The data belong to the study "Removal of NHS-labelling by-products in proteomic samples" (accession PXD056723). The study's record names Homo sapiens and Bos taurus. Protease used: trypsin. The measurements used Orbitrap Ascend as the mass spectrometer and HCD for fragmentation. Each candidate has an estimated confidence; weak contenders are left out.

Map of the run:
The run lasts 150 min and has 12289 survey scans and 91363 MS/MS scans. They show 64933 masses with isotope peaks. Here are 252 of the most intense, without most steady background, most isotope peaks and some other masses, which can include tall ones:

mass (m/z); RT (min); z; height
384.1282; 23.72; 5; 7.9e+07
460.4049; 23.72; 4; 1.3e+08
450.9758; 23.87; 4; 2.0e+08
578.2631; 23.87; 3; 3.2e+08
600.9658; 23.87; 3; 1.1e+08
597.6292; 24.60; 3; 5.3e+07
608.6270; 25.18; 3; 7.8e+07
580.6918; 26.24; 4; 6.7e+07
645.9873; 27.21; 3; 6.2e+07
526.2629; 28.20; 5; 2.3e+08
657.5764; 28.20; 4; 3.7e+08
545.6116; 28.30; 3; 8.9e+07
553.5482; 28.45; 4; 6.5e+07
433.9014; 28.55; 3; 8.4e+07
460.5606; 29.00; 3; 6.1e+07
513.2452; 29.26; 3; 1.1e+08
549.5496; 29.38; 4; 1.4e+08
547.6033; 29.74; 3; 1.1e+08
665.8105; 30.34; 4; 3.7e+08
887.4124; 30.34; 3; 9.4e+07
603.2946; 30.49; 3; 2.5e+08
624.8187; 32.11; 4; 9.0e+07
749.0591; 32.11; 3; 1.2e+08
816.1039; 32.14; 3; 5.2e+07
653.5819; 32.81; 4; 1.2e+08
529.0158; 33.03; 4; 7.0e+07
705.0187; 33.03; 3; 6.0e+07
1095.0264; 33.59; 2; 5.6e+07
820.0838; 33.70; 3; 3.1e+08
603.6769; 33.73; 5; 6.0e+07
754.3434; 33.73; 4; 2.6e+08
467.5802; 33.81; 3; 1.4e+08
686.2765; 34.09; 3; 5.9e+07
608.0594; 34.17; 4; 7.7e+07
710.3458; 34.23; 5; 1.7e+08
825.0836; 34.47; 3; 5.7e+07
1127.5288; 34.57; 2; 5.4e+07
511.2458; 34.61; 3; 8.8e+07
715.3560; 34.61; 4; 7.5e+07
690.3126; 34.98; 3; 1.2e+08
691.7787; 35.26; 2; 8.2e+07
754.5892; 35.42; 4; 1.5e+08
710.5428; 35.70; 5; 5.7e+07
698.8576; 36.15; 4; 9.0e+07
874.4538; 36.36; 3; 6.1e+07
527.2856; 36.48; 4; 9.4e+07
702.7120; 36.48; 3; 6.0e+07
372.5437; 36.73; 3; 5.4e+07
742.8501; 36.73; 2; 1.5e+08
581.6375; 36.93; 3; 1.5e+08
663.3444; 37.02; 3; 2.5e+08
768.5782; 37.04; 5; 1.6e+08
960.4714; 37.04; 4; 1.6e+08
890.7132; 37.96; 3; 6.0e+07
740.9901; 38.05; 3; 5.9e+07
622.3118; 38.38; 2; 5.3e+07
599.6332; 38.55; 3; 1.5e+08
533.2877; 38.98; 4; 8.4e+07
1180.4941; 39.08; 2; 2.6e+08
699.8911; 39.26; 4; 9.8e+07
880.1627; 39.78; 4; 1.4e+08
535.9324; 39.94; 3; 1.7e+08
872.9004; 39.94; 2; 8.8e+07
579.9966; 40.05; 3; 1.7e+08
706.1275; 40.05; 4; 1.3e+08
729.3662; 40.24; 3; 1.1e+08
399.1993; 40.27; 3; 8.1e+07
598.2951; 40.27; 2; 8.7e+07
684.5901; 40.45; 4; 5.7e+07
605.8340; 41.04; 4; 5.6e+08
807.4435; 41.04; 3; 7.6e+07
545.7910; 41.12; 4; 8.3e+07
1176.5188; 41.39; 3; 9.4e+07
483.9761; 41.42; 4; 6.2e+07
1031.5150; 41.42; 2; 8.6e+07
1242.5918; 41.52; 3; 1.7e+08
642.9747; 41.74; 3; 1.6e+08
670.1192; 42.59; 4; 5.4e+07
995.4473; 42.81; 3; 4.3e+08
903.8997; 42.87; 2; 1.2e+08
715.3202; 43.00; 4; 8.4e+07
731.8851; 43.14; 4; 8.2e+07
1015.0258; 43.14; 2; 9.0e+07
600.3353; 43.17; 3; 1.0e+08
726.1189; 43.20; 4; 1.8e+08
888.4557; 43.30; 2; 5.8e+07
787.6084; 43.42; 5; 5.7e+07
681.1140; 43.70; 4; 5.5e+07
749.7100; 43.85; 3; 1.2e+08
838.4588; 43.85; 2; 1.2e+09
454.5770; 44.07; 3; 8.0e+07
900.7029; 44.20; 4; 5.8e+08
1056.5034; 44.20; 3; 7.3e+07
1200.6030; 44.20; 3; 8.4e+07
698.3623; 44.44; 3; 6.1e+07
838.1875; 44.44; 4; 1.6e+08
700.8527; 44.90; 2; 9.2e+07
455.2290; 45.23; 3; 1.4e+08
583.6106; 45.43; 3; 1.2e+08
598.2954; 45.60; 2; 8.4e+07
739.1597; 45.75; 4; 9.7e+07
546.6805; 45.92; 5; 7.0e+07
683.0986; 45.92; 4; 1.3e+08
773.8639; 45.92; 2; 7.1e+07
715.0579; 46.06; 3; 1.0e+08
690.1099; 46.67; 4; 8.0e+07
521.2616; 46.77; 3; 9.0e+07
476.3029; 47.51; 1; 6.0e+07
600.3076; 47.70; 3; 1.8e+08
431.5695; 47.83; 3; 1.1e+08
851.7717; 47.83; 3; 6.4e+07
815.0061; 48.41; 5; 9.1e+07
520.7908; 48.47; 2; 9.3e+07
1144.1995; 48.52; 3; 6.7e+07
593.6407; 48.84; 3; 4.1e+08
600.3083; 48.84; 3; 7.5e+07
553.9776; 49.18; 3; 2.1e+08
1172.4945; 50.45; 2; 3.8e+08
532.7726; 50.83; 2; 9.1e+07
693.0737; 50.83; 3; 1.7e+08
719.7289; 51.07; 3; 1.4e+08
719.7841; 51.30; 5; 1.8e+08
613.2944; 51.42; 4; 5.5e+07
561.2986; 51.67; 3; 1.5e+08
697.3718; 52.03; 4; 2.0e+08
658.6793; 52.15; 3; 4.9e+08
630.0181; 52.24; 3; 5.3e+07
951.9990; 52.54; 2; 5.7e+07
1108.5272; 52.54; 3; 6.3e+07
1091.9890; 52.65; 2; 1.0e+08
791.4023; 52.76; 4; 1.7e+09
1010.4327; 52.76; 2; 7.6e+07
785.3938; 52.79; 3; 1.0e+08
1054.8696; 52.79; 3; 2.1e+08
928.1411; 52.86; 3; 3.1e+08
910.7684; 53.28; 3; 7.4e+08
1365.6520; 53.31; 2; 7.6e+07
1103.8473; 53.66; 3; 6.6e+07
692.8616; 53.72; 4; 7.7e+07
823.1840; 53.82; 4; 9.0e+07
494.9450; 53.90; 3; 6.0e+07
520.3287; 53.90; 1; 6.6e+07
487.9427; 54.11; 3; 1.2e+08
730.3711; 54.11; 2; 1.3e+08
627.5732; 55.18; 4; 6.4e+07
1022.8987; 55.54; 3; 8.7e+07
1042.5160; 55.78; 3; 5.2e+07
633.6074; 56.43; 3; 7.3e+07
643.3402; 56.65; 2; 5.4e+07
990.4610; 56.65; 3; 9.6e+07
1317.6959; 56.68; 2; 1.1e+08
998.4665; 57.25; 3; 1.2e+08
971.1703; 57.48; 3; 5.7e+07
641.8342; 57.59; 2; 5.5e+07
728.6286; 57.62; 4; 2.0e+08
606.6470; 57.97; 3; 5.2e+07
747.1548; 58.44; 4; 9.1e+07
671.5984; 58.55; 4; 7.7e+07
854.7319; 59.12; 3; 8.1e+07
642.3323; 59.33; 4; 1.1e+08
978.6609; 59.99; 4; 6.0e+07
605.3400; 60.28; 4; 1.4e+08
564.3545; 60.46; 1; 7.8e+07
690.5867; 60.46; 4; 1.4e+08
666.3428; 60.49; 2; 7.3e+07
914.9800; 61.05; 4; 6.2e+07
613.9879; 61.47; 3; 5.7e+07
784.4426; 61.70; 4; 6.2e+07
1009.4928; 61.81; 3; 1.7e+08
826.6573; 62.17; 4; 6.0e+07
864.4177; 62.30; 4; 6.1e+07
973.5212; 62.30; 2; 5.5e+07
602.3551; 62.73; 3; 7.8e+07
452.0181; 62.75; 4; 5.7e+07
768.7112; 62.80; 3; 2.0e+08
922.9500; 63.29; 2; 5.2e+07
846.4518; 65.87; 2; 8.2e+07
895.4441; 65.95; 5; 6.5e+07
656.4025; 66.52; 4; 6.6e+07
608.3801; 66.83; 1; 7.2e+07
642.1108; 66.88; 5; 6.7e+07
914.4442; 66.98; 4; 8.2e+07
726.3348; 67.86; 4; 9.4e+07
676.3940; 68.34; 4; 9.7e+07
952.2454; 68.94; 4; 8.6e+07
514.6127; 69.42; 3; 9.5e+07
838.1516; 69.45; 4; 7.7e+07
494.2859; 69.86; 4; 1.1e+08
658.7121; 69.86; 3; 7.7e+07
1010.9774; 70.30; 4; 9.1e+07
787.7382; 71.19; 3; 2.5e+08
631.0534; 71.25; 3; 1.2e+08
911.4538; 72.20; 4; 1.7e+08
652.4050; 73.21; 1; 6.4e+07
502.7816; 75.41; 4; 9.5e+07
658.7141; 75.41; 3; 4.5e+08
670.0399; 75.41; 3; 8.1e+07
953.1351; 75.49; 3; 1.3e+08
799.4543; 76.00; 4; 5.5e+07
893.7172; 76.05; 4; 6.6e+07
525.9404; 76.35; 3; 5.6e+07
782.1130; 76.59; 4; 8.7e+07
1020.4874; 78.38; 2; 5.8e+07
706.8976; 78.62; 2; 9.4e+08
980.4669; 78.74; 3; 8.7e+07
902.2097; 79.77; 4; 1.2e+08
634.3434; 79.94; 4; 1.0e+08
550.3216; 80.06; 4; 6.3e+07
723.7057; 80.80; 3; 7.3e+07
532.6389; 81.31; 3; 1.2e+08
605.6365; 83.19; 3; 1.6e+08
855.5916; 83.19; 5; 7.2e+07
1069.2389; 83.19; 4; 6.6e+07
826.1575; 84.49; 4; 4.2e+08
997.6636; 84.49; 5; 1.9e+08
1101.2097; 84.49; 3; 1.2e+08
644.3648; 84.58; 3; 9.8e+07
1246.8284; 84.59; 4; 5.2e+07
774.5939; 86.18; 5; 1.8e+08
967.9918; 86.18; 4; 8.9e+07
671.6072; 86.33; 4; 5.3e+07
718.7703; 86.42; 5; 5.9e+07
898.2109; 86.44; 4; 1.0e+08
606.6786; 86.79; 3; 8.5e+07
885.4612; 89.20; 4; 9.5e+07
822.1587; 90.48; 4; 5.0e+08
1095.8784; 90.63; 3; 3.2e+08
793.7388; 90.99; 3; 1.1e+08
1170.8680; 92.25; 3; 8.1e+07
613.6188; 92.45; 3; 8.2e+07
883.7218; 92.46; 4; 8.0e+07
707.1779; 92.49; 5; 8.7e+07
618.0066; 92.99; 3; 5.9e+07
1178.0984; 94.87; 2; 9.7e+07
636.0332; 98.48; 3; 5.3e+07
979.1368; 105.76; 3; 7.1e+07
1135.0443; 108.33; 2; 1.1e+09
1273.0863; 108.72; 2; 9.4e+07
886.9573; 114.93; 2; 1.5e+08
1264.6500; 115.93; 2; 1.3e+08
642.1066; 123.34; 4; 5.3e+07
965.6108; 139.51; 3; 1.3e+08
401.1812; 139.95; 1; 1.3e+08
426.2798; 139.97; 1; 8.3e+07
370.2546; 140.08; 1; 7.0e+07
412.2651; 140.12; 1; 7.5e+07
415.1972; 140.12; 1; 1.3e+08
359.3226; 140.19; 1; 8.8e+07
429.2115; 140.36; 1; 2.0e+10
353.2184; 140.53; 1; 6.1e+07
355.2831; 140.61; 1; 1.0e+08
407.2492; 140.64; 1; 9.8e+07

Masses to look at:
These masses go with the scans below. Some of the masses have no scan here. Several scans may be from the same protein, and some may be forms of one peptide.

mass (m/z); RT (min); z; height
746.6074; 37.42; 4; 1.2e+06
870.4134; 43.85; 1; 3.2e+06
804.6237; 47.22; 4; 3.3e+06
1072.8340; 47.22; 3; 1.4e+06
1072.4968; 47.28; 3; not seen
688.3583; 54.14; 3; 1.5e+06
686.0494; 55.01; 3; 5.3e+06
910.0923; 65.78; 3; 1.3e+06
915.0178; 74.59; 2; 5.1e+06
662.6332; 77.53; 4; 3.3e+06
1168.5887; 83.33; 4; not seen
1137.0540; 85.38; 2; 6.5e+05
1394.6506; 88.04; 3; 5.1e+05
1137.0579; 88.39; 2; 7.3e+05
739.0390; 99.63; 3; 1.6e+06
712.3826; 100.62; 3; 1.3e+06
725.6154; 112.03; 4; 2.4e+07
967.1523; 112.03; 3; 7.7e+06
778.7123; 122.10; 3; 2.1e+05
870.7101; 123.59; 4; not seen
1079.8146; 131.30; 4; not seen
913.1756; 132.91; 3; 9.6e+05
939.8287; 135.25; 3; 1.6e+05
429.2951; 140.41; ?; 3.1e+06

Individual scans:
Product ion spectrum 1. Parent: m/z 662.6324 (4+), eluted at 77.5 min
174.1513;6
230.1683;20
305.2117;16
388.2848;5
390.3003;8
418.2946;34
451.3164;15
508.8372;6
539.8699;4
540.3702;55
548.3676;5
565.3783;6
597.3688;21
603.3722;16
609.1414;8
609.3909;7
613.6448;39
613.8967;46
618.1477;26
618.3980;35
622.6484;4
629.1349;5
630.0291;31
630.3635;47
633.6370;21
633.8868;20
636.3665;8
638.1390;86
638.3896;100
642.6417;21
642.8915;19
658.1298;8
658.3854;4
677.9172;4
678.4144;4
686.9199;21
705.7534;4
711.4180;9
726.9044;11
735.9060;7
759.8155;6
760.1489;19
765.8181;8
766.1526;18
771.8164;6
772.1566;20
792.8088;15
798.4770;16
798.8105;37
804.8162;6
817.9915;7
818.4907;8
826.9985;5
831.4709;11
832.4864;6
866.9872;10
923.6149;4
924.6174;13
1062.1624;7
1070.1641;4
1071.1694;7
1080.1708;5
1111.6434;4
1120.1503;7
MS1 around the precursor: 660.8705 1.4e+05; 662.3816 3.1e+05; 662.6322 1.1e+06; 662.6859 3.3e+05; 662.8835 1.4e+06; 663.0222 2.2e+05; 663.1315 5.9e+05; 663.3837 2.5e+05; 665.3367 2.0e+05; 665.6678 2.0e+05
Peak identities:
  638.39 precursor-H3PO4 4+ M+1
  638.14 precursor-H3PO4 4+
  540.37 y4 2+
  618.40 y6-H3PO4 2+
  418.29 b1
  305.21 tag ion
  451.32 y1
  390.30 a1
  658.13 precursor-H2O 4+
  735.91 b8-H3PO4 2+
  508.84 b4-H3PO4 2+
  565.38 b5-H3PO4 2+
  658.39 precursor-NH3 4+
Hits:
- [+304.2071]-LPK[+304.2071]S[+79.9663]LSSS[+79.9663]PVK[+304.2071]K[+304.2071] 65%
- [+304.2071]-LPK[+304.2071]S[+79.9663]LSS[+79.9663]SPVK[+304.2071]K[+304.2071] 20%
Same sequence; the site is what is uncertain.

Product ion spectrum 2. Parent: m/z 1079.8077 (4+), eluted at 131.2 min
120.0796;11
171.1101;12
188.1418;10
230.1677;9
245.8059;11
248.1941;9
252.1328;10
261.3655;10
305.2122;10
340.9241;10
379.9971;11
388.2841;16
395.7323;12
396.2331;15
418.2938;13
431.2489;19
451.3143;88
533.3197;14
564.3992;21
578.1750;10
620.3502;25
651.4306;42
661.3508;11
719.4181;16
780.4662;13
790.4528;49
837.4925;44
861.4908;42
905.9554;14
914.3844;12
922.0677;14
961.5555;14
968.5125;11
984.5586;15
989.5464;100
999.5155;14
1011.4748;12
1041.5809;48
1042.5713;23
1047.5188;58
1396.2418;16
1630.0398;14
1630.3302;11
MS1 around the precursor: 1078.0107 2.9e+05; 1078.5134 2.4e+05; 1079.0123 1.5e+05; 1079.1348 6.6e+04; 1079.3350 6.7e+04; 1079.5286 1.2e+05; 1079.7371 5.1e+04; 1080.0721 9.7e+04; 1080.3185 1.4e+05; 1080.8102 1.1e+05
Peak identities:
  989.55 b7
  451.31 y1
  790.45 b5
  1041.58 y7
  837.49 y5
  861.49 b6
  651.43 y3
  620.35 b3
  564.40 y2
  719.42 b4
  984.56 y6
  533.32 b2
  961.56 a7
  780.47 y4
  418.29 b1
  171.11 internal VA
  120.08 immonium F
  305.21 tag ion
Hits:
- [+304.2071]-IDSVAAQPTATS[+79.9663]PVVYTRPAISSFSSSGIGFGESLK[+304.2071] 35%
- [+304.2071]-IDSVAAQPTATSPVVYTRPAISSFSSS[+79.9663]GIGFGESLK[+304.2071] 10%
- [+304.2071]-IDSVAAQPTATSPVVYTRPAISSFS[+79.9663]SSGIGFGESLK[+304.2071] 10%
- [+304.2071]-IDSVAAQPTATSPVVYTRPAIS[+79.9663]SFSSSGIGFGESLK[+304.2071] 10%
Same sequence; the site is what is uncertain.

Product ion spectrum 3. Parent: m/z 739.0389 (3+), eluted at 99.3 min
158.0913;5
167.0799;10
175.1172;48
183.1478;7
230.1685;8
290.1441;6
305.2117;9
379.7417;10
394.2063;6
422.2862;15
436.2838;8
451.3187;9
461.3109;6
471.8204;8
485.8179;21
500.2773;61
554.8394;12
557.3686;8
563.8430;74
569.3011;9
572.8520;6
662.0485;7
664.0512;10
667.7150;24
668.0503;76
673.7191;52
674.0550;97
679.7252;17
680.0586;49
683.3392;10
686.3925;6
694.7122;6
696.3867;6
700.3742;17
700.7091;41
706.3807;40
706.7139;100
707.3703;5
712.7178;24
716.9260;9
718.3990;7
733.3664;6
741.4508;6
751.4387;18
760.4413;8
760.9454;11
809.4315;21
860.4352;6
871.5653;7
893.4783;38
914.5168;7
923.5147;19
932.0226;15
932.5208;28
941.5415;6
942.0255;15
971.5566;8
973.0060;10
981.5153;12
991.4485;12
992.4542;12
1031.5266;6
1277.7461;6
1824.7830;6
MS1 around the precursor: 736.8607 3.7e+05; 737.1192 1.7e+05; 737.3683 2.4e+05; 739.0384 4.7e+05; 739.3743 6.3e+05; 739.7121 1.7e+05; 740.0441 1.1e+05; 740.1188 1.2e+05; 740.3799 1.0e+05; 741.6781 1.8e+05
Peak identities:
  563.84 b8-H3PO4 2+
  500.28 y4
  175.12 y1
  706.38 precursor-H3PO4 3+
  893.48 y8-H3PO4
  485.82 b6 2+
  809.43 b12-H3PO4 2+
  992.45 y8 M+1
  991.45 y8
  683.34 y6-H3PO4
  379.74 b4 2+
  305.21 tag ion
  569.30 y5-H3PO4
  436.28 b5 2+
  557.37 b2-NH3
  871.57 b5
  733.37 precursor-NH3 3+
  461.31 b1
  290.14 y2
  741.45 b4-NH3
  158.09 y1-NH3
Hits:
- [+304.2071]-RIPSIVSS[+79.9663]PLNS[+79.9663]PLDR 80%
- [+304.2071]-RIPSIVS[+79.9663]SPLNS[+79.9663]PLDR 15%
Same sequence; the site is what is uncertain.

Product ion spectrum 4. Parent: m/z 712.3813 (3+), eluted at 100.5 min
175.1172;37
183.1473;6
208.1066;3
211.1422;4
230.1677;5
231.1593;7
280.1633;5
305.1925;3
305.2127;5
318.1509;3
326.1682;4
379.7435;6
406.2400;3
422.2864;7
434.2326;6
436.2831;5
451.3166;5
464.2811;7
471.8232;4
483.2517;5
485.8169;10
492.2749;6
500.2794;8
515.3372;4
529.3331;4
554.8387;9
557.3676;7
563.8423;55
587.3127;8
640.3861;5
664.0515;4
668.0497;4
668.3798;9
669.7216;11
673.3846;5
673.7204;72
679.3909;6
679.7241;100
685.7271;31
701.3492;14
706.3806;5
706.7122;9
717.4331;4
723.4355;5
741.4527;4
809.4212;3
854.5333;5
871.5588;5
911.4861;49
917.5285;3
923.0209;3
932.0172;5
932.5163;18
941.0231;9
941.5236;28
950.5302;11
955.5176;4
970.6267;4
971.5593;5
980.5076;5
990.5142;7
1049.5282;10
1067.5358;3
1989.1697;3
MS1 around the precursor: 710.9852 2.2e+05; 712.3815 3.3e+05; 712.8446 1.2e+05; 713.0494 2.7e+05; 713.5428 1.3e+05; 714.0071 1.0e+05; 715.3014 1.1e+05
Peak identities:
  679.72 precursor-H3PO4 3+
  563.84 b8-H3PO4 2+
  911.49 y8
  175.12 y1
  701.35 y6
  485.82 b6 2+
  706.71 precursor-NH3 3+
  500.28 y4
  587.31 y5
  557.37 b2-NH3
  231.16 b1 2+
  183.15 internal IP-CO
  379.74 b4 2+
  305.21 tag ion
  871.56 b5
  980.51 y9-H3PO4
  854.53 b5-NH3
  436.28 b5 2+
  706.38 precursor-H2O 3+
  483.25 y4-NH3
  529.33 b7 2+
  326.17 internal PLD
  741.45 b4-NH3
  970.63 b6
  211.14 internal IP
  1067.54 y10-H3PO4
Hits:
- [+304.2071]-RIPSIVSS[+79.9663]PLNSPLDR 99%

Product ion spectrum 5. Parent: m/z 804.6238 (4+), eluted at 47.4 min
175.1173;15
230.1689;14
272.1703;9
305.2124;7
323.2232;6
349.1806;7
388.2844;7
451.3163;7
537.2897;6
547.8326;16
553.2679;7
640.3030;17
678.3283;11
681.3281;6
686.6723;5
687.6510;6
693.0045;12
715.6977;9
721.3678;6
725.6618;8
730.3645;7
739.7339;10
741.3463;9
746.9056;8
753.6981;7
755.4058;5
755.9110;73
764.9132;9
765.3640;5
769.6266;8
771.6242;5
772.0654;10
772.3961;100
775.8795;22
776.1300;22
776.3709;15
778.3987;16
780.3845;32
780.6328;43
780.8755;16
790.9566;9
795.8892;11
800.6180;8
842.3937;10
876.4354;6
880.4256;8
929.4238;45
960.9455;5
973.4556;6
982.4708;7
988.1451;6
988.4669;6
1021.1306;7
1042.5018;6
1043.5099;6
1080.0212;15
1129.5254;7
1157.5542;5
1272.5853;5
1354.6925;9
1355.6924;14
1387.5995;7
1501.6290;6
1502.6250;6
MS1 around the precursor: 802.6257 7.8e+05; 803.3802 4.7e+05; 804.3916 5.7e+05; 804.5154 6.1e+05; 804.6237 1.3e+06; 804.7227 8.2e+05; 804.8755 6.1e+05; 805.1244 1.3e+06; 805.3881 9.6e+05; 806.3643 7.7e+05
Peak identities:
  929.42 y9
  640.30 y6
  547.83 b4 2+
  175.12 y1
  842.39 y8
  741.35 y7
  553.27 y5
  305.21 tag ion
  349.18 y3
  1043.51 y10 M+1
  1502.63 y14 M+1
  1042.50 y10
  1501.63 y14
Hits:
- [+304.2071]-EIK[+304.2071]DSTS[+79.9663]QHDDDNISTTSGFSSR 40%
- [+304.2071]-EIK[+304.2071]DS[+79.9663]TSQHDDDNISTTSGFSSR 35%
- [+304.2071]-EIK[+304.2071]DST[+79.9663]SQHDDDNISTTSGFSSR 15%
Same sequence; the site is what is uncertain.

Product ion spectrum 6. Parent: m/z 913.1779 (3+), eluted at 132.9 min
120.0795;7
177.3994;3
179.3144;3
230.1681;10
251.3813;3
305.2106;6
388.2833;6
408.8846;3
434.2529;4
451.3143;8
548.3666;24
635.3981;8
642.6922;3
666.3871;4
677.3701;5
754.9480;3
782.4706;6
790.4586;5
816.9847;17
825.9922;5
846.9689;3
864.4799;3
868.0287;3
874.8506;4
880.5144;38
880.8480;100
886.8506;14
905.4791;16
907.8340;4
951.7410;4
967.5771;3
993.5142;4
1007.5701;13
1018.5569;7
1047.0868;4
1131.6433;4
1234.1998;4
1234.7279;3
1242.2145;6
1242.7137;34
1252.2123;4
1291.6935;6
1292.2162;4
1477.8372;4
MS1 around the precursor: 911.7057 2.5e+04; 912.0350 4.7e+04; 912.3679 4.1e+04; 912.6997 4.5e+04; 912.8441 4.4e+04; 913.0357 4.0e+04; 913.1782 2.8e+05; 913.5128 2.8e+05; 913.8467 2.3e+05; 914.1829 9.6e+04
Peak identities:
  880.85 precursor-H3PO4 3+ M+1
  880.51 precursor-H3PO4 3+
  548.37 y2
  816.98 b10-H3PO4 2+
  905.48 b6
  1007.57 y7
  451.31 y1
  635.40 y3
  1018.56 b7
  120.08 immonium F
  782.47 b9 2+
  305.21 tag ion
  677.37 b4
  790.46 b5
  434.25 b1
  1131.64 b8
  868.03 y11-H3PO4 2+
  754.95 y9-H3PO4 2+
Hits:
- [+304.2071]-EGSVLDILK[+304.2071]S[+79.9663]PGFASPK[+304.2071] 99%

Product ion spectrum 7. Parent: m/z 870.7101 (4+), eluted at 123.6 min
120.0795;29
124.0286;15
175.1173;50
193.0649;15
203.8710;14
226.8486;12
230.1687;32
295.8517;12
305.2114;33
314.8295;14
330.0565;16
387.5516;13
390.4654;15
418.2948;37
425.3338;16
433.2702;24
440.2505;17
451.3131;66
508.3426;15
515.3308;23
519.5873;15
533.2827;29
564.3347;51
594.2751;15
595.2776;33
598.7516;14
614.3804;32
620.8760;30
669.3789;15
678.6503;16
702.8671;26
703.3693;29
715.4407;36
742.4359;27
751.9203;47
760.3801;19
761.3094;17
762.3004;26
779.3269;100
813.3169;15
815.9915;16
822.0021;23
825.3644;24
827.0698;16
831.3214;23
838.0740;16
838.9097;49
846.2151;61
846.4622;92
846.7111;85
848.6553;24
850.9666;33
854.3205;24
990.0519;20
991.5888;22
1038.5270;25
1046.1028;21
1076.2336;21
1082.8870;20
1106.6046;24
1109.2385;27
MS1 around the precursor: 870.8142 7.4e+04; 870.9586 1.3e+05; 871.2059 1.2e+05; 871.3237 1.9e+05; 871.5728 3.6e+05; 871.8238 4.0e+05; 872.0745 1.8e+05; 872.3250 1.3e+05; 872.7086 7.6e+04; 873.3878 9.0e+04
Peak identities:
  846.46 precursor-H3PO4 4+ M+1
  846.71 precursor-H3PO4 4+ M+2
  451.31 y1
  846.22 precursor-H3PO4 4+
  418.29 b1
  305.21 tag ion
  614.38 y2
  533.28 y6 2+
  703.37 y9 2+ M+1
  120.08 immonium F
  742.44 y3
  702.87 y9 2+
  1038.53 b15 2+
  1046.10 b16-H3PO4 2+
  760.38 y10 2+
  440.25 y4 2+
Hits:
- [+304.2071]-LPLTRS[+79.9663]HNNFVAILDLPEGEHQYK[+304.2071] 55%
- [+304.2071]-LPLT[+79.9663]RSHNNFVAILDLPEGEHQYK[+304.2071] 30%
Same sequence; the site is what is uncertain.

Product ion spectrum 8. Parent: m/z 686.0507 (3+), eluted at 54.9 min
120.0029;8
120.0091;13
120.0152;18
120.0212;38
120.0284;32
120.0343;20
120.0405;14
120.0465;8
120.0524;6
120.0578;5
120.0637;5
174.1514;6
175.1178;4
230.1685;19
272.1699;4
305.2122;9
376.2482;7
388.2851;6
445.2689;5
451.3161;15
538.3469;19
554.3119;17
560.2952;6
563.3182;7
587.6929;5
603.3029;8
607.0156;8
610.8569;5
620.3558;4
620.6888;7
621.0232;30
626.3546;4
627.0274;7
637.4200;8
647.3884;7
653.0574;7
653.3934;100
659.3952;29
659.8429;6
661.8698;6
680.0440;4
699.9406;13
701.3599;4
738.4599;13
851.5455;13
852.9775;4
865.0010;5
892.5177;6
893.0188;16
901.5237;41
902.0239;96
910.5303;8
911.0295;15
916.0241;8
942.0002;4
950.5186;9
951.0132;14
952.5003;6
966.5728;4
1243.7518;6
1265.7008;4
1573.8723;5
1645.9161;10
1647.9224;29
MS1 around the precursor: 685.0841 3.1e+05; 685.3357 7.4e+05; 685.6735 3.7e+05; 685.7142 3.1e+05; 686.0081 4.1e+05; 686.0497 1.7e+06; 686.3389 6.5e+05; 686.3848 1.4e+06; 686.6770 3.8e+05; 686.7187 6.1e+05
Peak identities:
  653.39 precursor-H3PO4 3+
  538.35 y2
  554.31 b5-H3PO4 2+
  451.32 y1
  699.94 y7 2+
  851.55 y5
  738.46 y4
  305.21 tag ion
  637.42 y3
  603.30 b5 2+
  376.25 b1
  560.30 b3-H3PO4
  659.84 b6 2+
  445.27 b2-H3PO4
  610.86 b6-H3PO4 2+
  680.04 precursor-H2O 3+
  966.57 y6
  701.36 b7-H2O 2+
Hits:
- [+304.2071]-AS[+79.9663]DK[+304.2071]DITVSK[+304.2071] 99%

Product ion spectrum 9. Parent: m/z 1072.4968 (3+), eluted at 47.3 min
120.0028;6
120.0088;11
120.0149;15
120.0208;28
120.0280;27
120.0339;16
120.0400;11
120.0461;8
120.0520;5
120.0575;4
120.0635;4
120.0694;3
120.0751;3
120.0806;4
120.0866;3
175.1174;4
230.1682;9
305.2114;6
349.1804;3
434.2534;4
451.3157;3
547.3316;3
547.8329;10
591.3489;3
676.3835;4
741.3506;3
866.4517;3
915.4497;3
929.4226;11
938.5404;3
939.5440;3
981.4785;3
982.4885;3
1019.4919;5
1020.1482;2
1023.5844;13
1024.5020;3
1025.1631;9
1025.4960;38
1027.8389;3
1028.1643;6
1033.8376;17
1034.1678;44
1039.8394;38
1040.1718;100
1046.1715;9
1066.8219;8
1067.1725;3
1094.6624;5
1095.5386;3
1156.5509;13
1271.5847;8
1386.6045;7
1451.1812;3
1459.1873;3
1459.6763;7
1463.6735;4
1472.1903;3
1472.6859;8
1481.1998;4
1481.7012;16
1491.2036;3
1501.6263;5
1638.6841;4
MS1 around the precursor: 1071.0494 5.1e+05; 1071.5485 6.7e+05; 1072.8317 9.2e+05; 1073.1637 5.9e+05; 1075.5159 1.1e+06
Peak identities:
  1040.17 precursor-H3PO4 3+ M+1
  1039.84 precursor-H3PO4 3+
  1156.55 y11
  929.42 y9
  547.83 b4 2+
  1472.69 b22-H3PO4 2+ M+1
  1271.58 y12
  1066.82 precursor-NH3 3+
  1386.60 y13
  305.21 tag ion
  1501.63 y14
  1094.66 b4
  120.08 immonium F
  676.38 b7-H3PO4 2+
  434.25 b1
  175.12 y1
  1638.68 y15
  349.18 y3
  547.33 b2
  866.45 b10-H3PO4 2+
  915.45 b10 2+
  1472.19 b22-H3PO4 2+
  591.35 b5 2+
  741.35 y7
  981.48 b12-H3PO4 2+
  1024.50 y10-H2O
Hits:
- [+304.2071]-EIK[+304.2071]DSTS[+79.9663]QHDDDNISTTSGFSSR 60%
- [+304.2071]-EIK[+304.2071]DST[+79.9663]SQHDDDNISTTSGFSSR 25%
- [+304.2071]-EIK[+304.2071]DS[+79.9663]TSQHDDDNISTTSGFSSR 10%
Same sequence; the site is what is uncertain.

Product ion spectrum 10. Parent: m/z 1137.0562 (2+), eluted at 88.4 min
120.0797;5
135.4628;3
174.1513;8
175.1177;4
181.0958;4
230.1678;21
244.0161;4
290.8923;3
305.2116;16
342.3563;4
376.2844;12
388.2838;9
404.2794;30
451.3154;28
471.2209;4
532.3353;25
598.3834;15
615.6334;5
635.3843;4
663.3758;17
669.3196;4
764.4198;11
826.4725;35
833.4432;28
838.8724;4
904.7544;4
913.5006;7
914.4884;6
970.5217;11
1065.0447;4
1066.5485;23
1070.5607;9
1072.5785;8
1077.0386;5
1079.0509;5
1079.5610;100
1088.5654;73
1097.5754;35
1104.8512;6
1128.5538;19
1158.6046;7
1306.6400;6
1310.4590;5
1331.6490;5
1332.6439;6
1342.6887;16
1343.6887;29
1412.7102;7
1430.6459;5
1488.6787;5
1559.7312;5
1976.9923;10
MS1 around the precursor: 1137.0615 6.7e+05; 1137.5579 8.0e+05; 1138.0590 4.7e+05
Peak identities:
  826.47 y4
  404.28 b1
  451.32 y1
  833.44 b5-H3PO4
  532.34 b2
  663.38 b3
  1342.69 y10
  305.21 tag ion
  598.38 y2
  376.28 a1
  764.42 b4
  970.52 y6
  1158.60 y8
  913.50 y5
  120.08 immonium F
  635.38 a3
Hits:
- [+304.2071]-VQMTS[+79.9663]PSSTGSPMFK[+304.2071] 98%

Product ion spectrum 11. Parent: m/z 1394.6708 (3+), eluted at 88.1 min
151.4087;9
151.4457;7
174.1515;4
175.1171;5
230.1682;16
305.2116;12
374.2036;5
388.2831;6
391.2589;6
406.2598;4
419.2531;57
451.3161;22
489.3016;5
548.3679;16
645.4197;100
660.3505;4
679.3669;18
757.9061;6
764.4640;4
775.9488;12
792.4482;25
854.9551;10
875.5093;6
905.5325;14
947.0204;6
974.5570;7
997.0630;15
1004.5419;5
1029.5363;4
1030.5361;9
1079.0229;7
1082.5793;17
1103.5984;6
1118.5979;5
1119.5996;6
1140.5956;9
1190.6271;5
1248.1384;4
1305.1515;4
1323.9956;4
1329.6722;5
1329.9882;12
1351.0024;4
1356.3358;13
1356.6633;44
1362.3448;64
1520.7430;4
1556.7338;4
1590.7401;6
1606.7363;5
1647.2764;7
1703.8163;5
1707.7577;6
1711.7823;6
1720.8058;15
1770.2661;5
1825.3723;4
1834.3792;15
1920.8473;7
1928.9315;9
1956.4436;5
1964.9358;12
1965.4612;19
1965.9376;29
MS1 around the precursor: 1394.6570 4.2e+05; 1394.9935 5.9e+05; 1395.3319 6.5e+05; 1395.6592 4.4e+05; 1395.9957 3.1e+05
Peak identities:
  645.42 y3
  419.25 b1
  792.45 b4
  451.32 y1
  679.37 b3
  1082.58 y14 2+
  548.37 y2
  905.53 b5
  305.21 tag ion
  775.95 y8 2+
  974.56 b6-H3PO4
  1920.85 b14-H3PO4
  947.02 y11 2+
  391.26 a1
  1119.60 y7 M+1
  875.51 y5
  1103.60 b7-H3PO4
  1004.54 y6
  374.20 internal PYL
  1118.60 y7
Hits:
- [+304.2071]-NPYLLS[+79.9663]EEEDDDVDGDVNVEK[+304.2071]NETEPPK[+304.2071] 99%

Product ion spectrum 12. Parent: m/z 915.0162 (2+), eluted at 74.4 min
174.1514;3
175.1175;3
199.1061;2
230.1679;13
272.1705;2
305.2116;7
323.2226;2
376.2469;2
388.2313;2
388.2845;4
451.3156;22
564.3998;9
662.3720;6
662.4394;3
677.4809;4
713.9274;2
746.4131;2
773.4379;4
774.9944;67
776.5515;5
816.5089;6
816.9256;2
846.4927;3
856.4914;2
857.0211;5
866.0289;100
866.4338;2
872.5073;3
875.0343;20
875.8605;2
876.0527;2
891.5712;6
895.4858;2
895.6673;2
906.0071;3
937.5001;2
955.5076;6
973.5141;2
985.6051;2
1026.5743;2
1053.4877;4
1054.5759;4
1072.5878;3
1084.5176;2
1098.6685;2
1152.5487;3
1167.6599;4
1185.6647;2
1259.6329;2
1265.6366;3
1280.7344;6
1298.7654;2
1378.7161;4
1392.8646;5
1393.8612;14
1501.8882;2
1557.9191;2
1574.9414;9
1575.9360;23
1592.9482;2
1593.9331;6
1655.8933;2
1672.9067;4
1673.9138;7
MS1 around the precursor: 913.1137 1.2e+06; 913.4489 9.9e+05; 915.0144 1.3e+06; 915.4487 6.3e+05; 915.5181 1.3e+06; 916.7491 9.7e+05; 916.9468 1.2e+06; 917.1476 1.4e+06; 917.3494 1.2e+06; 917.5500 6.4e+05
Peak identities:
  866.03 precursor-H3PO4 2+
  774.99 y8 2+
  451.32 y1
  564.40 y2
  305.21 tag ion
  955.51 b6-H3PO4
  891.57 y5
  1280.73 b9-H3PO4
  816.51 y9-H3PO4 2+
  776.55 y4
  1167.66 b8-H3PO4
  1053.49 b6
  773.44 internal PQK[+304.2071]D
  677.48 y3
  1054.58 b7-H3PO4
  1378.72 b9
  662.44 y6 2+
  906.01 precursor-H2O 2+
  1152.55 b7
  872.51 internal PQK[+304.2071]DV
  1265.64 b8
  856.49 y9-H2O 2+
Hits:
- [+42.0106]-GT[+79.9663]PQK[+304.2071]DVIIK[+304.2071] 99%

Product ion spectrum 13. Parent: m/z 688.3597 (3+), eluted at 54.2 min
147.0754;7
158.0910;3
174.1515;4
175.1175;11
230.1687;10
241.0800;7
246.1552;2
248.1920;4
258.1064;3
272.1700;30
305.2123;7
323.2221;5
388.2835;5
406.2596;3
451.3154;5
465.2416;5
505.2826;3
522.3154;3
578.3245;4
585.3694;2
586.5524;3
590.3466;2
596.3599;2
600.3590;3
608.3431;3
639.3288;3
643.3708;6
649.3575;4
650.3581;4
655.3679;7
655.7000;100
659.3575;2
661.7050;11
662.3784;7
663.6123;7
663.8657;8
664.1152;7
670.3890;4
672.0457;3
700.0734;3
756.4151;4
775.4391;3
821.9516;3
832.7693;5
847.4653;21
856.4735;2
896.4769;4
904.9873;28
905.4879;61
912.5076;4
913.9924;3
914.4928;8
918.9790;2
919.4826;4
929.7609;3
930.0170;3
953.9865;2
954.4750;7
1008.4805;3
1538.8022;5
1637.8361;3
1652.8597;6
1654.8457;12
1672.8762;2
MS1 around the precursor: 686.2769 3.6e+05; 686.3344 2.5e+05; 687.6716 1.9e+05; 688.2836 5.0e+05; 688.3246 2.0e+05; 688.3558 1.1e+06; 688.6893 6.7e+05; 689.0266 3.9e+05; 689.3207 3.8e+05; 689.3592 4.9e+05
Peak identities:
  655.70 precursor-H3PO4 3+
  272.17 y2
  847.47 b10-H3PO4 2+
  175.12 y1
  305.21 tag ion
  465.24 b1
  756.42 b8 2+
  578.32 b2
  649.36 b3
  1008.48 b6
  158.09 y1-NH3
Hits:
- [+304.2071]-C[+57.0215]IAC[+57.0215]QAAK[+304.2071]LS[+79.9663]PR 99%

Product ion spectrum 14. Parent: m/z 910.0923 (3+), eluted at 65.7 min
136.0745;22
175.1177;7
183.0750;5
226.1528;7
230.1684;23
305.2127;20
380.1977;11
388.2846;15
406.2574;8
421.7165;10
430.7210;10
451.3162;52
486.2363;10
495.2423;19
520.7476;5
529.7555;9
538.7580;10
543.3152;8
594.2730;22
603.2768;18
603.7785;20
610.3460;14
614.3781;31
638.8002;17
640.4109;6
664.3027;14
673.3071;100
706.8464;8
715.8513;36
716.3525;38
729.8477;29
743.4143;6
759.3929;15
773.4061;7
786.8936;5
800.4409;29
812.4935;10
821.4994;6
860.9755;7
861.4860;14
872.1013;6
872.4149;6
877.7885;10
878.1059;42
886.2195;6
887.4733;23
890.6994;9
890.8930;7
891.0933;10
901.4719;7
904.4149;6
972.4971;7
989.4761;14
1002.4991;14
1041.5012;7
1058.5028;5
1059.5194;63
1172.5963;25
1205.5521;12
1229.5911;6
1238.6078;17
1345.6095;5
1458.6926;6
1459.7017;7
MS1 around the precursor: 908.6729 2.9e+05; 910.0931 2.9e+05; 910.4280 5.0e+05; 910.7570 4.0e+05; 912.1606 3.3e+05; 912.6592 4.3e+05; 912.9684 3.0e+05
Peak identities:
  673.31 b10-H3PO4 2+
  1059.52 y7
  451.32 y1
  614.38 y2
  800.44 y4
  729.85 b11-H3PO4 2+
  1172.60 y8
  887.47 y5
  136.07 immonium Y
  594.27 b8-H2O 2+
  305.21 tag ion
  603.78 b8 2+ M+1
  495.24 b6 2+
  603.28 b8 2+
  638.80 b9 2+
  759.39 b4
  989.48 b6
  1002.50 y6
  1205.55 b8
  380.20 b4 2+
  430.72 b5 2+
  421.72 b5-H2O 2+
  486.24 b6-H2O 2+
  538.76 b7 2+
  529.76 b7-H2O 2+
  543.32 b2
  406.26 b1
  1041.50 y7-H2O
  1459.70 b11-H3PO4 M+1
  904.41 precursor-NH3 3+
  743.41 y3
  1458.69 b11-H3PO4
  872.41 b14-H3PO4 2+
  1058.50 b7-H2O
  1345.61 b10-H3PO4
Hits:
- [+304.2071]-THTDTESEAS[+79.9663]ILGDSGEYK[+304.2071] 99%

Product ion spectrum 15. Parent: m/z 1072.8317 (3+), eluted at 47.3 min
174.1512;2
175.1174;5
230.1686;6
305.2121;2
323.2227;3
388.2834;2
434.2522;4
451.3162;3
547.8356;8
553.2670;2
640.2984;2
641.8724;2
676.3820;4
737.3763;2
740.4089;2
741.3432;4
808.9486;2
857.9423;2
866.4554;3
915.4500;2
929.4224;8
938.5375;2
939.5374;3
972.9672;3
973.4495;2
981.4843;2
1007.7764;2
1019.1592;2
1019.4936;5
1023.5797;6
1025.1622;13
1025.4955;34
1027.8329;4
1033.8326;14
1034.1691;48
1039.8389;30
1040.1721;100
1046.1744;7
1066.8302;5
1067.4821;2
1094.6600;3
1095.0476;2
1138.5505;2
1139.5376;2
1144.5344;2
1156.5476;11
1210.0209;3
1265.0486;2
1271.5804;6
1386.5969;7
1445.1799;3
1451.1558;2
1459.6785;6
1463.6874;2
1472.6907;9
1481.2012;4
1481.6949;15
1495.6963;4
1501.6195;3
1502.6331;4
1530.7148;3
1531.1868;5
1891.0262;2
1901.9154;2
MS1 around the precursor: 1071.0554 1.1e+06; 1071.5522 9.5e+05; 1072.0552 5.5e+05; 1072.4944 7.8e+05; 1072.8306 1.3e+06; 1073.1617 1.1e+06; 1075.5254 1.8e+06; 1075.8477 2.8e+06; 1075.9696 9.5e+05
Peak identities:
  1040.17 precursor-H3PO4 3+ M+1
  1039.84 precursor-H3PO4 3+
  1156.55 y11
  929.42 y9
  547.84 b4 2+
  1386.60 y13
  1271.58 y12
  175.12 y1
  434.25 b1
  1502.63 y14 M+1
  676.38 b7-H3PO4 2+
  741.34 y7
  1501.62 y14
  866.46 b10-H3PO4 2+
  1094.66 b4
  981.48 b12-H3PO4 2+
  915.45 b10 2+
  553.27 y5
  740.41 b8-H3PO4 2+
  641.87 b6 2+
  640.30 y6
  305.21 tag ion
  1095.05 b14-H3PO4 2+
  808.95 b9-H3PO4 2+
Hits:
- [+304.2071]-EIK[+304.2071]DSTS[+79.9663]QHDDDNISTTSGFSSR selected as M+1 80%
- [+304.2071]-EIK[+304.2071]DS[+79.9663]TSQHDDDNISTTSGFSSR selected as M+1 10%
- [+304.2071]-EIK[+304.2071]DST[+79.9663]SQHDDDNISTTSGFSSR selected as M+1 5%
Same sequence; the site is what is uncertain.

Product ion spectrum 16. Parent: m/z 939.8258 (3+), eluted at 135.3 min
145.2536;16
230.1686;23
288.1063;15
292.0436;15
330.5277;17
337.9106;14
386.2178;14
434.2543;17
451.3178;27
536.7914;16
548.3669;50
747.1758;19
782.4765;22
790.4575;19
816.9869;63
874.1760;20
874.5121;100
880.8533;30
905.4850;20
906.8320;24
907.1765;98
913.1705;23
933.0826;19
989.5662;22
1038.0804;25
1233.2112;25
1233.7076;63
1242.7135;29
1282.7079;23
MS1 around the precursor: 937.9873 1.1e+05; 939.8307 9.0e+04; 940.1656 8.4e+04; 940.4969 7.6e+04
Relative to scan 6, the neutral mass is about 79.94 Da heavier. The peaks in common include scan 6's b1, b5, b6, b9 2+, y1 and y2.
Peak identities:
  907.18 precursor-H3PO4 3+
  816.99 b10-H3PO4 2+
  548.37 y2
  451.32 y1
  782.48 b9 2+
  989.57 y7-H3PO4
  905.49 b6
  790.46 b5
  434.25 b1
Hits:
- [+304.2071]-EGSVLDILK[+304.2071]S[+79.9663]PGFAS[+79.9663]PK[+304.2071] 90%

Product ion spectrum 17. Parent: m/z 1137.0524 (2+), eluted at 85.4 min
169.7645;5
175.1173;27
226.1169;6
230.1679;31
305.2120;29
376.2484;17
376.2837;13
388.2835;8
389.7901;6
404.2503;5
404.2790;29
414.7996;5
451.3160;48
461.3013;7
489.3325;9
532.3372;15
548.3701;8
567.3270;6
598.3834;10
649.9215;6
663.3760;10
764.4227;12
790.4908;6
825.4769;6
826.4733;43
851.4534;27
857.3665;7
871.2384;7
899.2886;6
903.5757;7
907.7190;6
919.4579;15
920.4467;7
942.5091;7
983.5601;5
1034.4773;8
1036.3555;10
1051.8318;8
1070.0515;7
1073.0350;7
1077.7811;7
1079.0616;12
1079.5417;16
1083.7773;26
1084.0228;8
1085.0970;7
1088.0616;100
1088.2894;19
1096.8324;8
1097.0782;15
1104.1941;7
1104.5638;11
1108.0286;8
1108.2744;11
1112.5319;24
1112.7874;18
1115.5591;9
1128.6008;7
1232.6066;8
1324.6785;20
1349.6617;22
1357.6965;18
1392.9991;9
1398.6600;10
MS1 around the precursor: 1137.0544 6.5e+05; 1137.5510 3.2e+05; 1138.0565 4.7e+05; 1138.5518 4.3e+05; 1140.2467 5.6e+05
Same precursor as scan 10, but 3 min earlier. A modification may sit on another residue here, which would move the fragments between the two sites. Shared peaks include scan 10's b1, b2, b3, b4, y1, y2 and y4.
Peak identities:
  1088.06 precursor-H3PO4 2+
  451.32 y1
  826.47 y4
  305.21 tag ion
  404.28 b1
  851.45 b5
  1349.66 b11-H3PO4
  1324.68 y10-H3PO4
  532.34 b2
  376.28 a1
  764.42 b4
  1104.56 b8-H2O
  663.38 b3
  598.38 y2
Hits:
- [+304.2071]-VQMTSPSSTGS[+79.9663]PMFK[+304.2071] 75%
- [+304.2071]-VQMTSPSS[+79.9663]TGSPMFK[+304.2071] 15%
- [+304.2071]-VQMTSPS[+79.9663]STGSPMFK[+304.2071] 10%
Same sequence; the site is what is uncertain.

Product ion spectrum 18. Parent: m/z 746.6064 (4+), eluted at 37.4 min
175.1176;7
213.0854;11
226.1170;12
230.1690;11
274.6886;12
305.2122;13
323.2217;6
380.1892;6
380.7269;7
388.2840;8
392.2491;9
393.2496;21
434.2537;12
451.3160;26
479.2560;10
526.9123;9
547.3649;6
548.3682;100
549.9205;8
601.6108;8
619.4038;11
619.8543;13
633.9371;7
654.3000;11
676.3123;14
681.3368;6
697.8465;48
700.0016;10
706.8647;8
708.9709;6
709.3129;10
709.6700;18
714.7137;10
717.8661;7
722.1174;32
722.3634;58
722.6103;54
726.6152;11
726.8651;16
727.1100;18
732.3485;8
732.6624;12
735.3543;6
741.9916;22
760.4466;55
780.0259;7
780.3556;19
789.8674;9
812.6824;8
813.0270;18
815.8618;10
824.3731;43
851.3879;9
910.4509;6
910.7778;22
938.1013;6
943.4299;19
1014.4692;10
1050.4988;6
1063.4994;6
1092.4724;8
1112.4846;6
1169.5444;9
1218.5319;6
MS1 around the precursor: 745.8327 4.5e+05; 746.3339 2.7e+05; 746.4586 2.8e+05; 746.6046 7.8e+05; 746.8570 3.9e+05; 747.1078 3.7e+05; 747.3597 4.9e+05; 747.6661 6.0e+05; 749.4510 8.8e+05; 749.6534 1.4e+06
Peak identities:
  548.37 y2
  722.36 precursor-H3PO4 4+ M+1
  760.45 y4
  722.61 precursor-H3PO4 4+ M+2
  824.37 b11-H3PO4 2+
  722.12 precursor-H3PO4 4+
  451.32 y1
  741.99 b16 3+
  305.21 tag ion
  619.85 y9 2+
  274.69 y2 2+
  226.12 internal PQ
  434.25 b1
  213.09 internal PD
  654.30 b8 2+
  479.26 internal PGPQV
  1169.54 b18-H3PO4 2+
  789.87 b10 2+
  526.91 b10 3+
  732.35 b9 2+
  812.68 b18 3+
  633.94 b13 3+
  380.73 y4 2+
  708.97 b15 3+
  1218.53 b18 2+
  380.19 internal PGPQ
  1112.48 b16 2+
  1063.50 b16-H3PO4 2+
Hits:
- [+304.2071]-ESRQEEEDRDS[+79.9663]PGPQVPDPK[+304.2071] 99%

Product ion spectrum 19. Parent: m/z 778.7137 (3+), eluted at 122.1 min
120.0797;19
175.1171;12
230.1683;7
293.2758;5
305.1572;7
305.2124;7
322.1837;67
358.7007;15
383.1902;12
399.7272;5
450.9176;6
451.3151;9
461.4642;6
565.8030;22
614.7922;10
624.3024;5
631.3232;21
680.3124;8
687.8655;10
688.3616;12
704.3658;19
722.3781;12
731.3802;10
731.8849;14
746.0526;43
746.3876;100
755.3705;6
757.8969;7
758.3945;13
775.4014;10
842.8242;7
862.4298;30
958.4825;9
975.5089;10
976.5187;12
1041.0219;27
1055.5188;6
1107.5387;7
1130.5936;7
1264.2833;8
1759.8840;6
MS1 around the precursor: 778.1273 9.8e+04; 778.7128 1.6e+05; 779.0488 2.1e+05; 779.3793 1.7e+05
Peak identities:
  746.39 precursor-H3PO4 3+ M+1
  322.18 y2
  746.05 precursor-H3PO4 3+
  862.43 y8
  565.80 b8-H3PO4 2+
  631.32 b9-H3PO4 2+
  120.08 immonium F
  704.37 y6
  358.70 b4-H3PO4 2+
  731.88 b11-H3PO4 2+ M+1
  175.12 y1
  688.36 b10-H3PO4 2+ M+1
  976.52 y9 M+1
  383.19 internal PLGD
  614.79 b8 2+
  775.40 y7
  975.51 y9
  731.38 b11-H3PO4 2+
  687.87 b10-H3PO4 2+
  958.48 y9-NH3
  680.31 b9 2+
  305.16 y2-NH3
  1130.59 b8-H3PO4
  305.21 tag ion
Hits:
- [+304.2071]-S[+79.9663]RADLTAEMISAPLGDFR 85%

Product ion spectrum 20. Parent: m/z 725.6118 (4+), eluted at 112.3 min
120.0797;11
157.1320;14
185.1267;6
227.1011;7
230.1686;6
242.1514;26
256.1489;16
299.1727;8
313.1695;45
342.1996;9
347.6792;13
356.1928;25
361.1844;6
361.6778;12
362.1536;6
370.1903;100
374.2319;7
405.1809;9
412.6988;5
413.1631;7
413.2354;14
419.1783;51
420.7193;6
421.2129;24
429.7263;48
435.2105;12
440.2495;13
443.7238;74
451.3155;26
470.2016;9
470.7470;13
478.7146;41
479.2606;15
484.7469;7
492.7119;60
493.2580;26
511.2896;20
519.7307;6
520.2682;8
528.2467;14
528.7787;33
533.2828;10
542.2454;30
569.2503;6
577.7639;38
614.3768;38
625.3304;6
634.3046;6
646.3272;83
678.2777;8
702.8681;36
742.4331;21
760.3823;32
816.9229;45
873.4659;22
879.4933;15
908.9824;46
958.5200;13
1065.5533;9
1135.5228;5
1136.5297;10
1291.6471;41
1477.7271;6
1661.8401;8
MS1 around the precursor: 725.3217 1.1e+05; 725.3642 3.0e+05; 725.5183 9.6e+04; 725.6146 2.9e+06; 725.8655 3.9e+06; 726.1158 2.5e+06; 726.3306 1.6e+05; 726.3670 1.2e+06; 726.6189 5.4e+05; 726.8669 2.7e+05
Peak identities:
  370.19 b4-H3PO4 2+
  646.33 y8 2+
  443.72 b5-H3PO4 2+
  492.71 b5 2+
  419.18 b4 2+
  908.98 y13 2+
  313.17 b3-H3PO4 2+
  816.92 y11 2+
  1291.65 y8
  614.38 y2
  577.76 b7 2+
  702.87 y9 2+
  528.78 b7-H3PO4 2+
  760.38 y10 2+
  542.25 b6 2+
  493.26 b6-H3PO4 2+
  451.32 y1
  873.47 y12 2+
  742.43 y3
  511.29 b2-H3PO4
  256.15 b2-H3PO4 2+
  879.49 y4
  157.13 internal AI-CO
  413.24 internal AILD
  958.52 y14 2+
  440.25 y4 2+
  120.08 immonium F
  533.28 y6 2+
  1065.55 y6
  342.20 internal ILD
  678.28 internal PEGEHQ
  413.16 internal PEGE
  227.10 internal PE
  569.25 b7-NH3 2+
  361.18 internal NFV
  362.15 b3 2+
  625.33 b3-H3PO4
  634.30 b8 2+
  185.13 internal AI
Hits:
- [+304.2071]-S[+79.9663]HNNFVAILDLPEGEHQYK[+304.2071] 99%

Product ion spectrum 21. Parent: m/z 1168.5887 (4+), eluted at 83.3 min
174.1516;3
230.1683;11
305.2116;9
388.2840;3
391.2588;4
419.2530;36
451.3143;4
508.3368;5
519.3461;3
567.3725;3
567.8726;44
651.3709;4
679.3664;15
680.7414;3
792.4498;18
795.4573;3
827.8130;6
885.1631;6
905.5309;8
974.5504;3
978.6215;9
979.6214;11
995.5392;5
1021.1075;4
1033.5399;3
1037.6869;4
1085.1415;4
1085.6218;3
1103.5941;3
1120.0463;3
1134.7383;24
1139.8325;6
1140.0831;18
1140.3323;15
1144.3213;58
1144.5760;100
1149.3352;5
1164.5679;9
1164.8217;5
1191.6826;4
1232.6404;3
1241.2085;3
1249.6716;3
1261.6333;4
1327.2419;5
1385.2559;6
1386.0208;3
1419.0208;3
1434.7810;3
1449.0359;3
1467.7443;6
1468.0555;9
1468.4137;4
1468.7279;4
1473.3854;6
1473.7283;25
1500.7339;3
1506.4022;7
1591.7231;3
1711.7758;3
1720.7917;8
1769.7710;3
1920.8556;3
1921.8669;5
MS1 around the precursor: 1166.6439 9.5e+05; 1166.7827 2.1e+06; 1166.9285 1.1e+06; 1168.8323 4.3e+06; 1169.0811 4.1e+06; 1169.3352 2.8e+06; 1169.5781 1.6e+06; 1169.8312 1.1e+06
Compared with scan 11, the neutral mass is about 489.34 Da heavier. Recurring here: that scan's b1, b3, b4, b5 and y1. Moved by the same mass, divided by the ion's charge: that scan's y2 to 1037.69 (y4 here), y3 to 1134.74 (y5 here), y11 2+ to 1191.68 (y13 2+ here), y14 2+ to 1327.24 (y16 2+ here).
Peak identities:
  567.87 y5 2+
  419.25 b1
  1134.74 y5
  792.45 b4
  679.37 b3
  305.21 tag ion
  905.53 b5
  885.16 y16 3+
  827.81 y14 3+
  508.34 y2
  1327.24 y16 2+
  1921.87 b14-H3PO4 M+1
  451.31 y1
  651.37 a3
  1037.69 y4
  1191.68 y13 2+
  391.26 a1
  1920.86 b14-H3PO4
  1103.59 b7-H3PO4
  680.74 y10 3+
  974.55 b6-H3PO4
  1232.64 b8-H3PO4
  795.46 y9-H2O 2+
  519.35 y4 2+
  1591.72 b11-H3PO4
  1241.21 y14 2+
Hits:
- [+304.2071]-NPYLLS[+79.9663]EEEDDDVDGDVNVEK[+304.2071]NETEPPK[+304.2071]GK[+304.2071] 99%

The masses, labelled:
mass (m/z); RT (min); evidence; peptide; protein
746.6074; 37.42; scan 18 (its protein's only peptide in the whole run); [+304.2071]-ESRQEEEDRDS[+79.9663]PGPQVPDPK[+304.2071]; PHLDB3 (rests on one peptide)
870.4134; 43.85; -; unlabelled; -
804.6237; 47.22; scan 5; [+304.2071]-EIK[+304.2071]DSTS[+79.9663]QHDDDNISTTSGFSSR (site uncertain); NUP153
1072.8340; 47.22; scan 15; [+304.2071]-EIK[+304.2071]DSTS[+79.9663]QHDDDNISTTSGFSSR selected as M+1 (site uncertain); NUP153
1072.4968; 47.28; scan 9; [+304.2071]-EIK[+304.2071]DSTS[+79.9663]QHDDDNISTTSGFSSR (site uncertain); NUP153
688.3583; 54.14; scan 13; [+304.2071]-C[+57.0215]IAC[+57.0215]QAAK[+304.2071]LS[+79.9663]PR; NUP153
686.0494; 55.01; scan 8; [+304.2071]-AS[+79.9663]DK[+304.2071]DITVSK[+304.2071]; NUP153
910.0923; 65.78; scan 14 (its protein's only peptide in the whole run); [+304.2071]-THTDTESEAS[+79.9663]ILGDSGEYK[+304.2071]; PTRH2 (rests on one peptide)
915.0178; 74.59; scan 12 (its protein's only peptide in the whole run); [+42.0106]-GT[+79.9663]PQK[+304.2071]DVIIK[+304.2071]; RABGGTB (rests on one peptide)
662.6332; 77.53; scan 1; [+304.2071]-LPK[+304.2071]S[+79.9663]LSSS[+79.9663]PVK[+304.2071]K[+304.2071] (site uncertain); CDC42EP4
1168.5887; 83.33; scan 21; [+304.2071]-NPYLLS[+79.9663]EEEDDDVDGDVNVEK[+304.2071]NETEPPK[+304.2071]GK[+304.2071]; NEMF
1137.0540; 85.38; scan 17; [+304.2071]-VQMTSPSSTGS[+79.9663]PMFK[+304.2071] (site uncertain); NUP153
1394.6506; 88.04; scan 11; [+304.2071]-NPYLLS[+79.9663]EEEDDDVDGDVNVEK[+304.2071]NETEPPK[+304.2071]; NEMF
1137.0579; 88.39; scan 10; [+304.2071]-VQMTS[+79.9663]PSSTGSPMFK[+304.2071]; NUP153
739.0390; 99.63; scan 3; [+304.2071]-RIPSIVSS[+79.9663]PLNS[+79.9663]PLDR (site uncertain); NUP153
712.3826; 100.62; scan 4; [+304.2071]-RIPSIVSS[+79.9663]PLNSPLDR; NUP153
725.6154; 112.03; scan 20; [+304.2071]-S[+79.9663]HNNFVAILDLPEGEHQYK[+304.2071]; PRKAB1
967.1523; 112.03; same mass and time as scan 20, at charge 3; [+304.2071]-S[+79.9663]HNNFVAILDLPEGEHQYK[+304.2071]; PRKAB1
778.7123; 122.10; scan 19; [+304.2071]-S[+79.9663]RADLTAEMISAPLGDFR; CDC42EP4
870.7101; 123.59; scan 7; [+304.2071]-LPLTRS[+79.9663]HNNFVAILDLPEGEHQYK[+304.2071] (site uncertain); PRKAB1
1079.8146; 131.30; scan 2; [+304.2071]-IDSVAAQPTATS[+79.9663]PVVYTRPAISSFSSSGIGFGESLK[+304.2071] (only a guess); NUP153, if the peptide is right
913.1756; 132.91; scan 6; [+304.2071]-EGSVLDILK[+304.2071]S[+79.9663]PGFASPK[+304.2071]; NUP153
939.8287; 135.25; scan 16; [+304.2071]-EGSVLDILK[+304.2071]S[+79.9663]PGFAS[+79.9663]PK[+304.2071]; NUP153
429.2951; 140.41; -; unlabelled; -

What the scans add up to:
- Scans 1 and 19: 2 peptides of Cdc42 effector protein 4 (CDC42EP4, Q9H3Q1). These scans cover residues 18-35 and 135-146 of its 356 residues.
- Scans 3, 4, 5, 6, 8, 9, 10, 13, 15, 16 and 17: 6 peptides of Nuclear pore complex protein Nup153 (NUP153, P49790). These scans cover residues 168-200, 327-342, 512-526, 605-621 and 678-689 of its 1475 residues. Scan 2 may belong here too.
- Scans 7 and 20: 2 peptides of 5'-AMP-activated protein kinase subunit beta-1 (PRKAB1, Q9Y478). These scans cover residues 103-126 of its 270 residues.
- Scans 11 and 21: 2 peptides of Ribosome quality control complex subunit NEMF (NEMF, O60524). These scans cover residues 412-441 of its 1076 residues.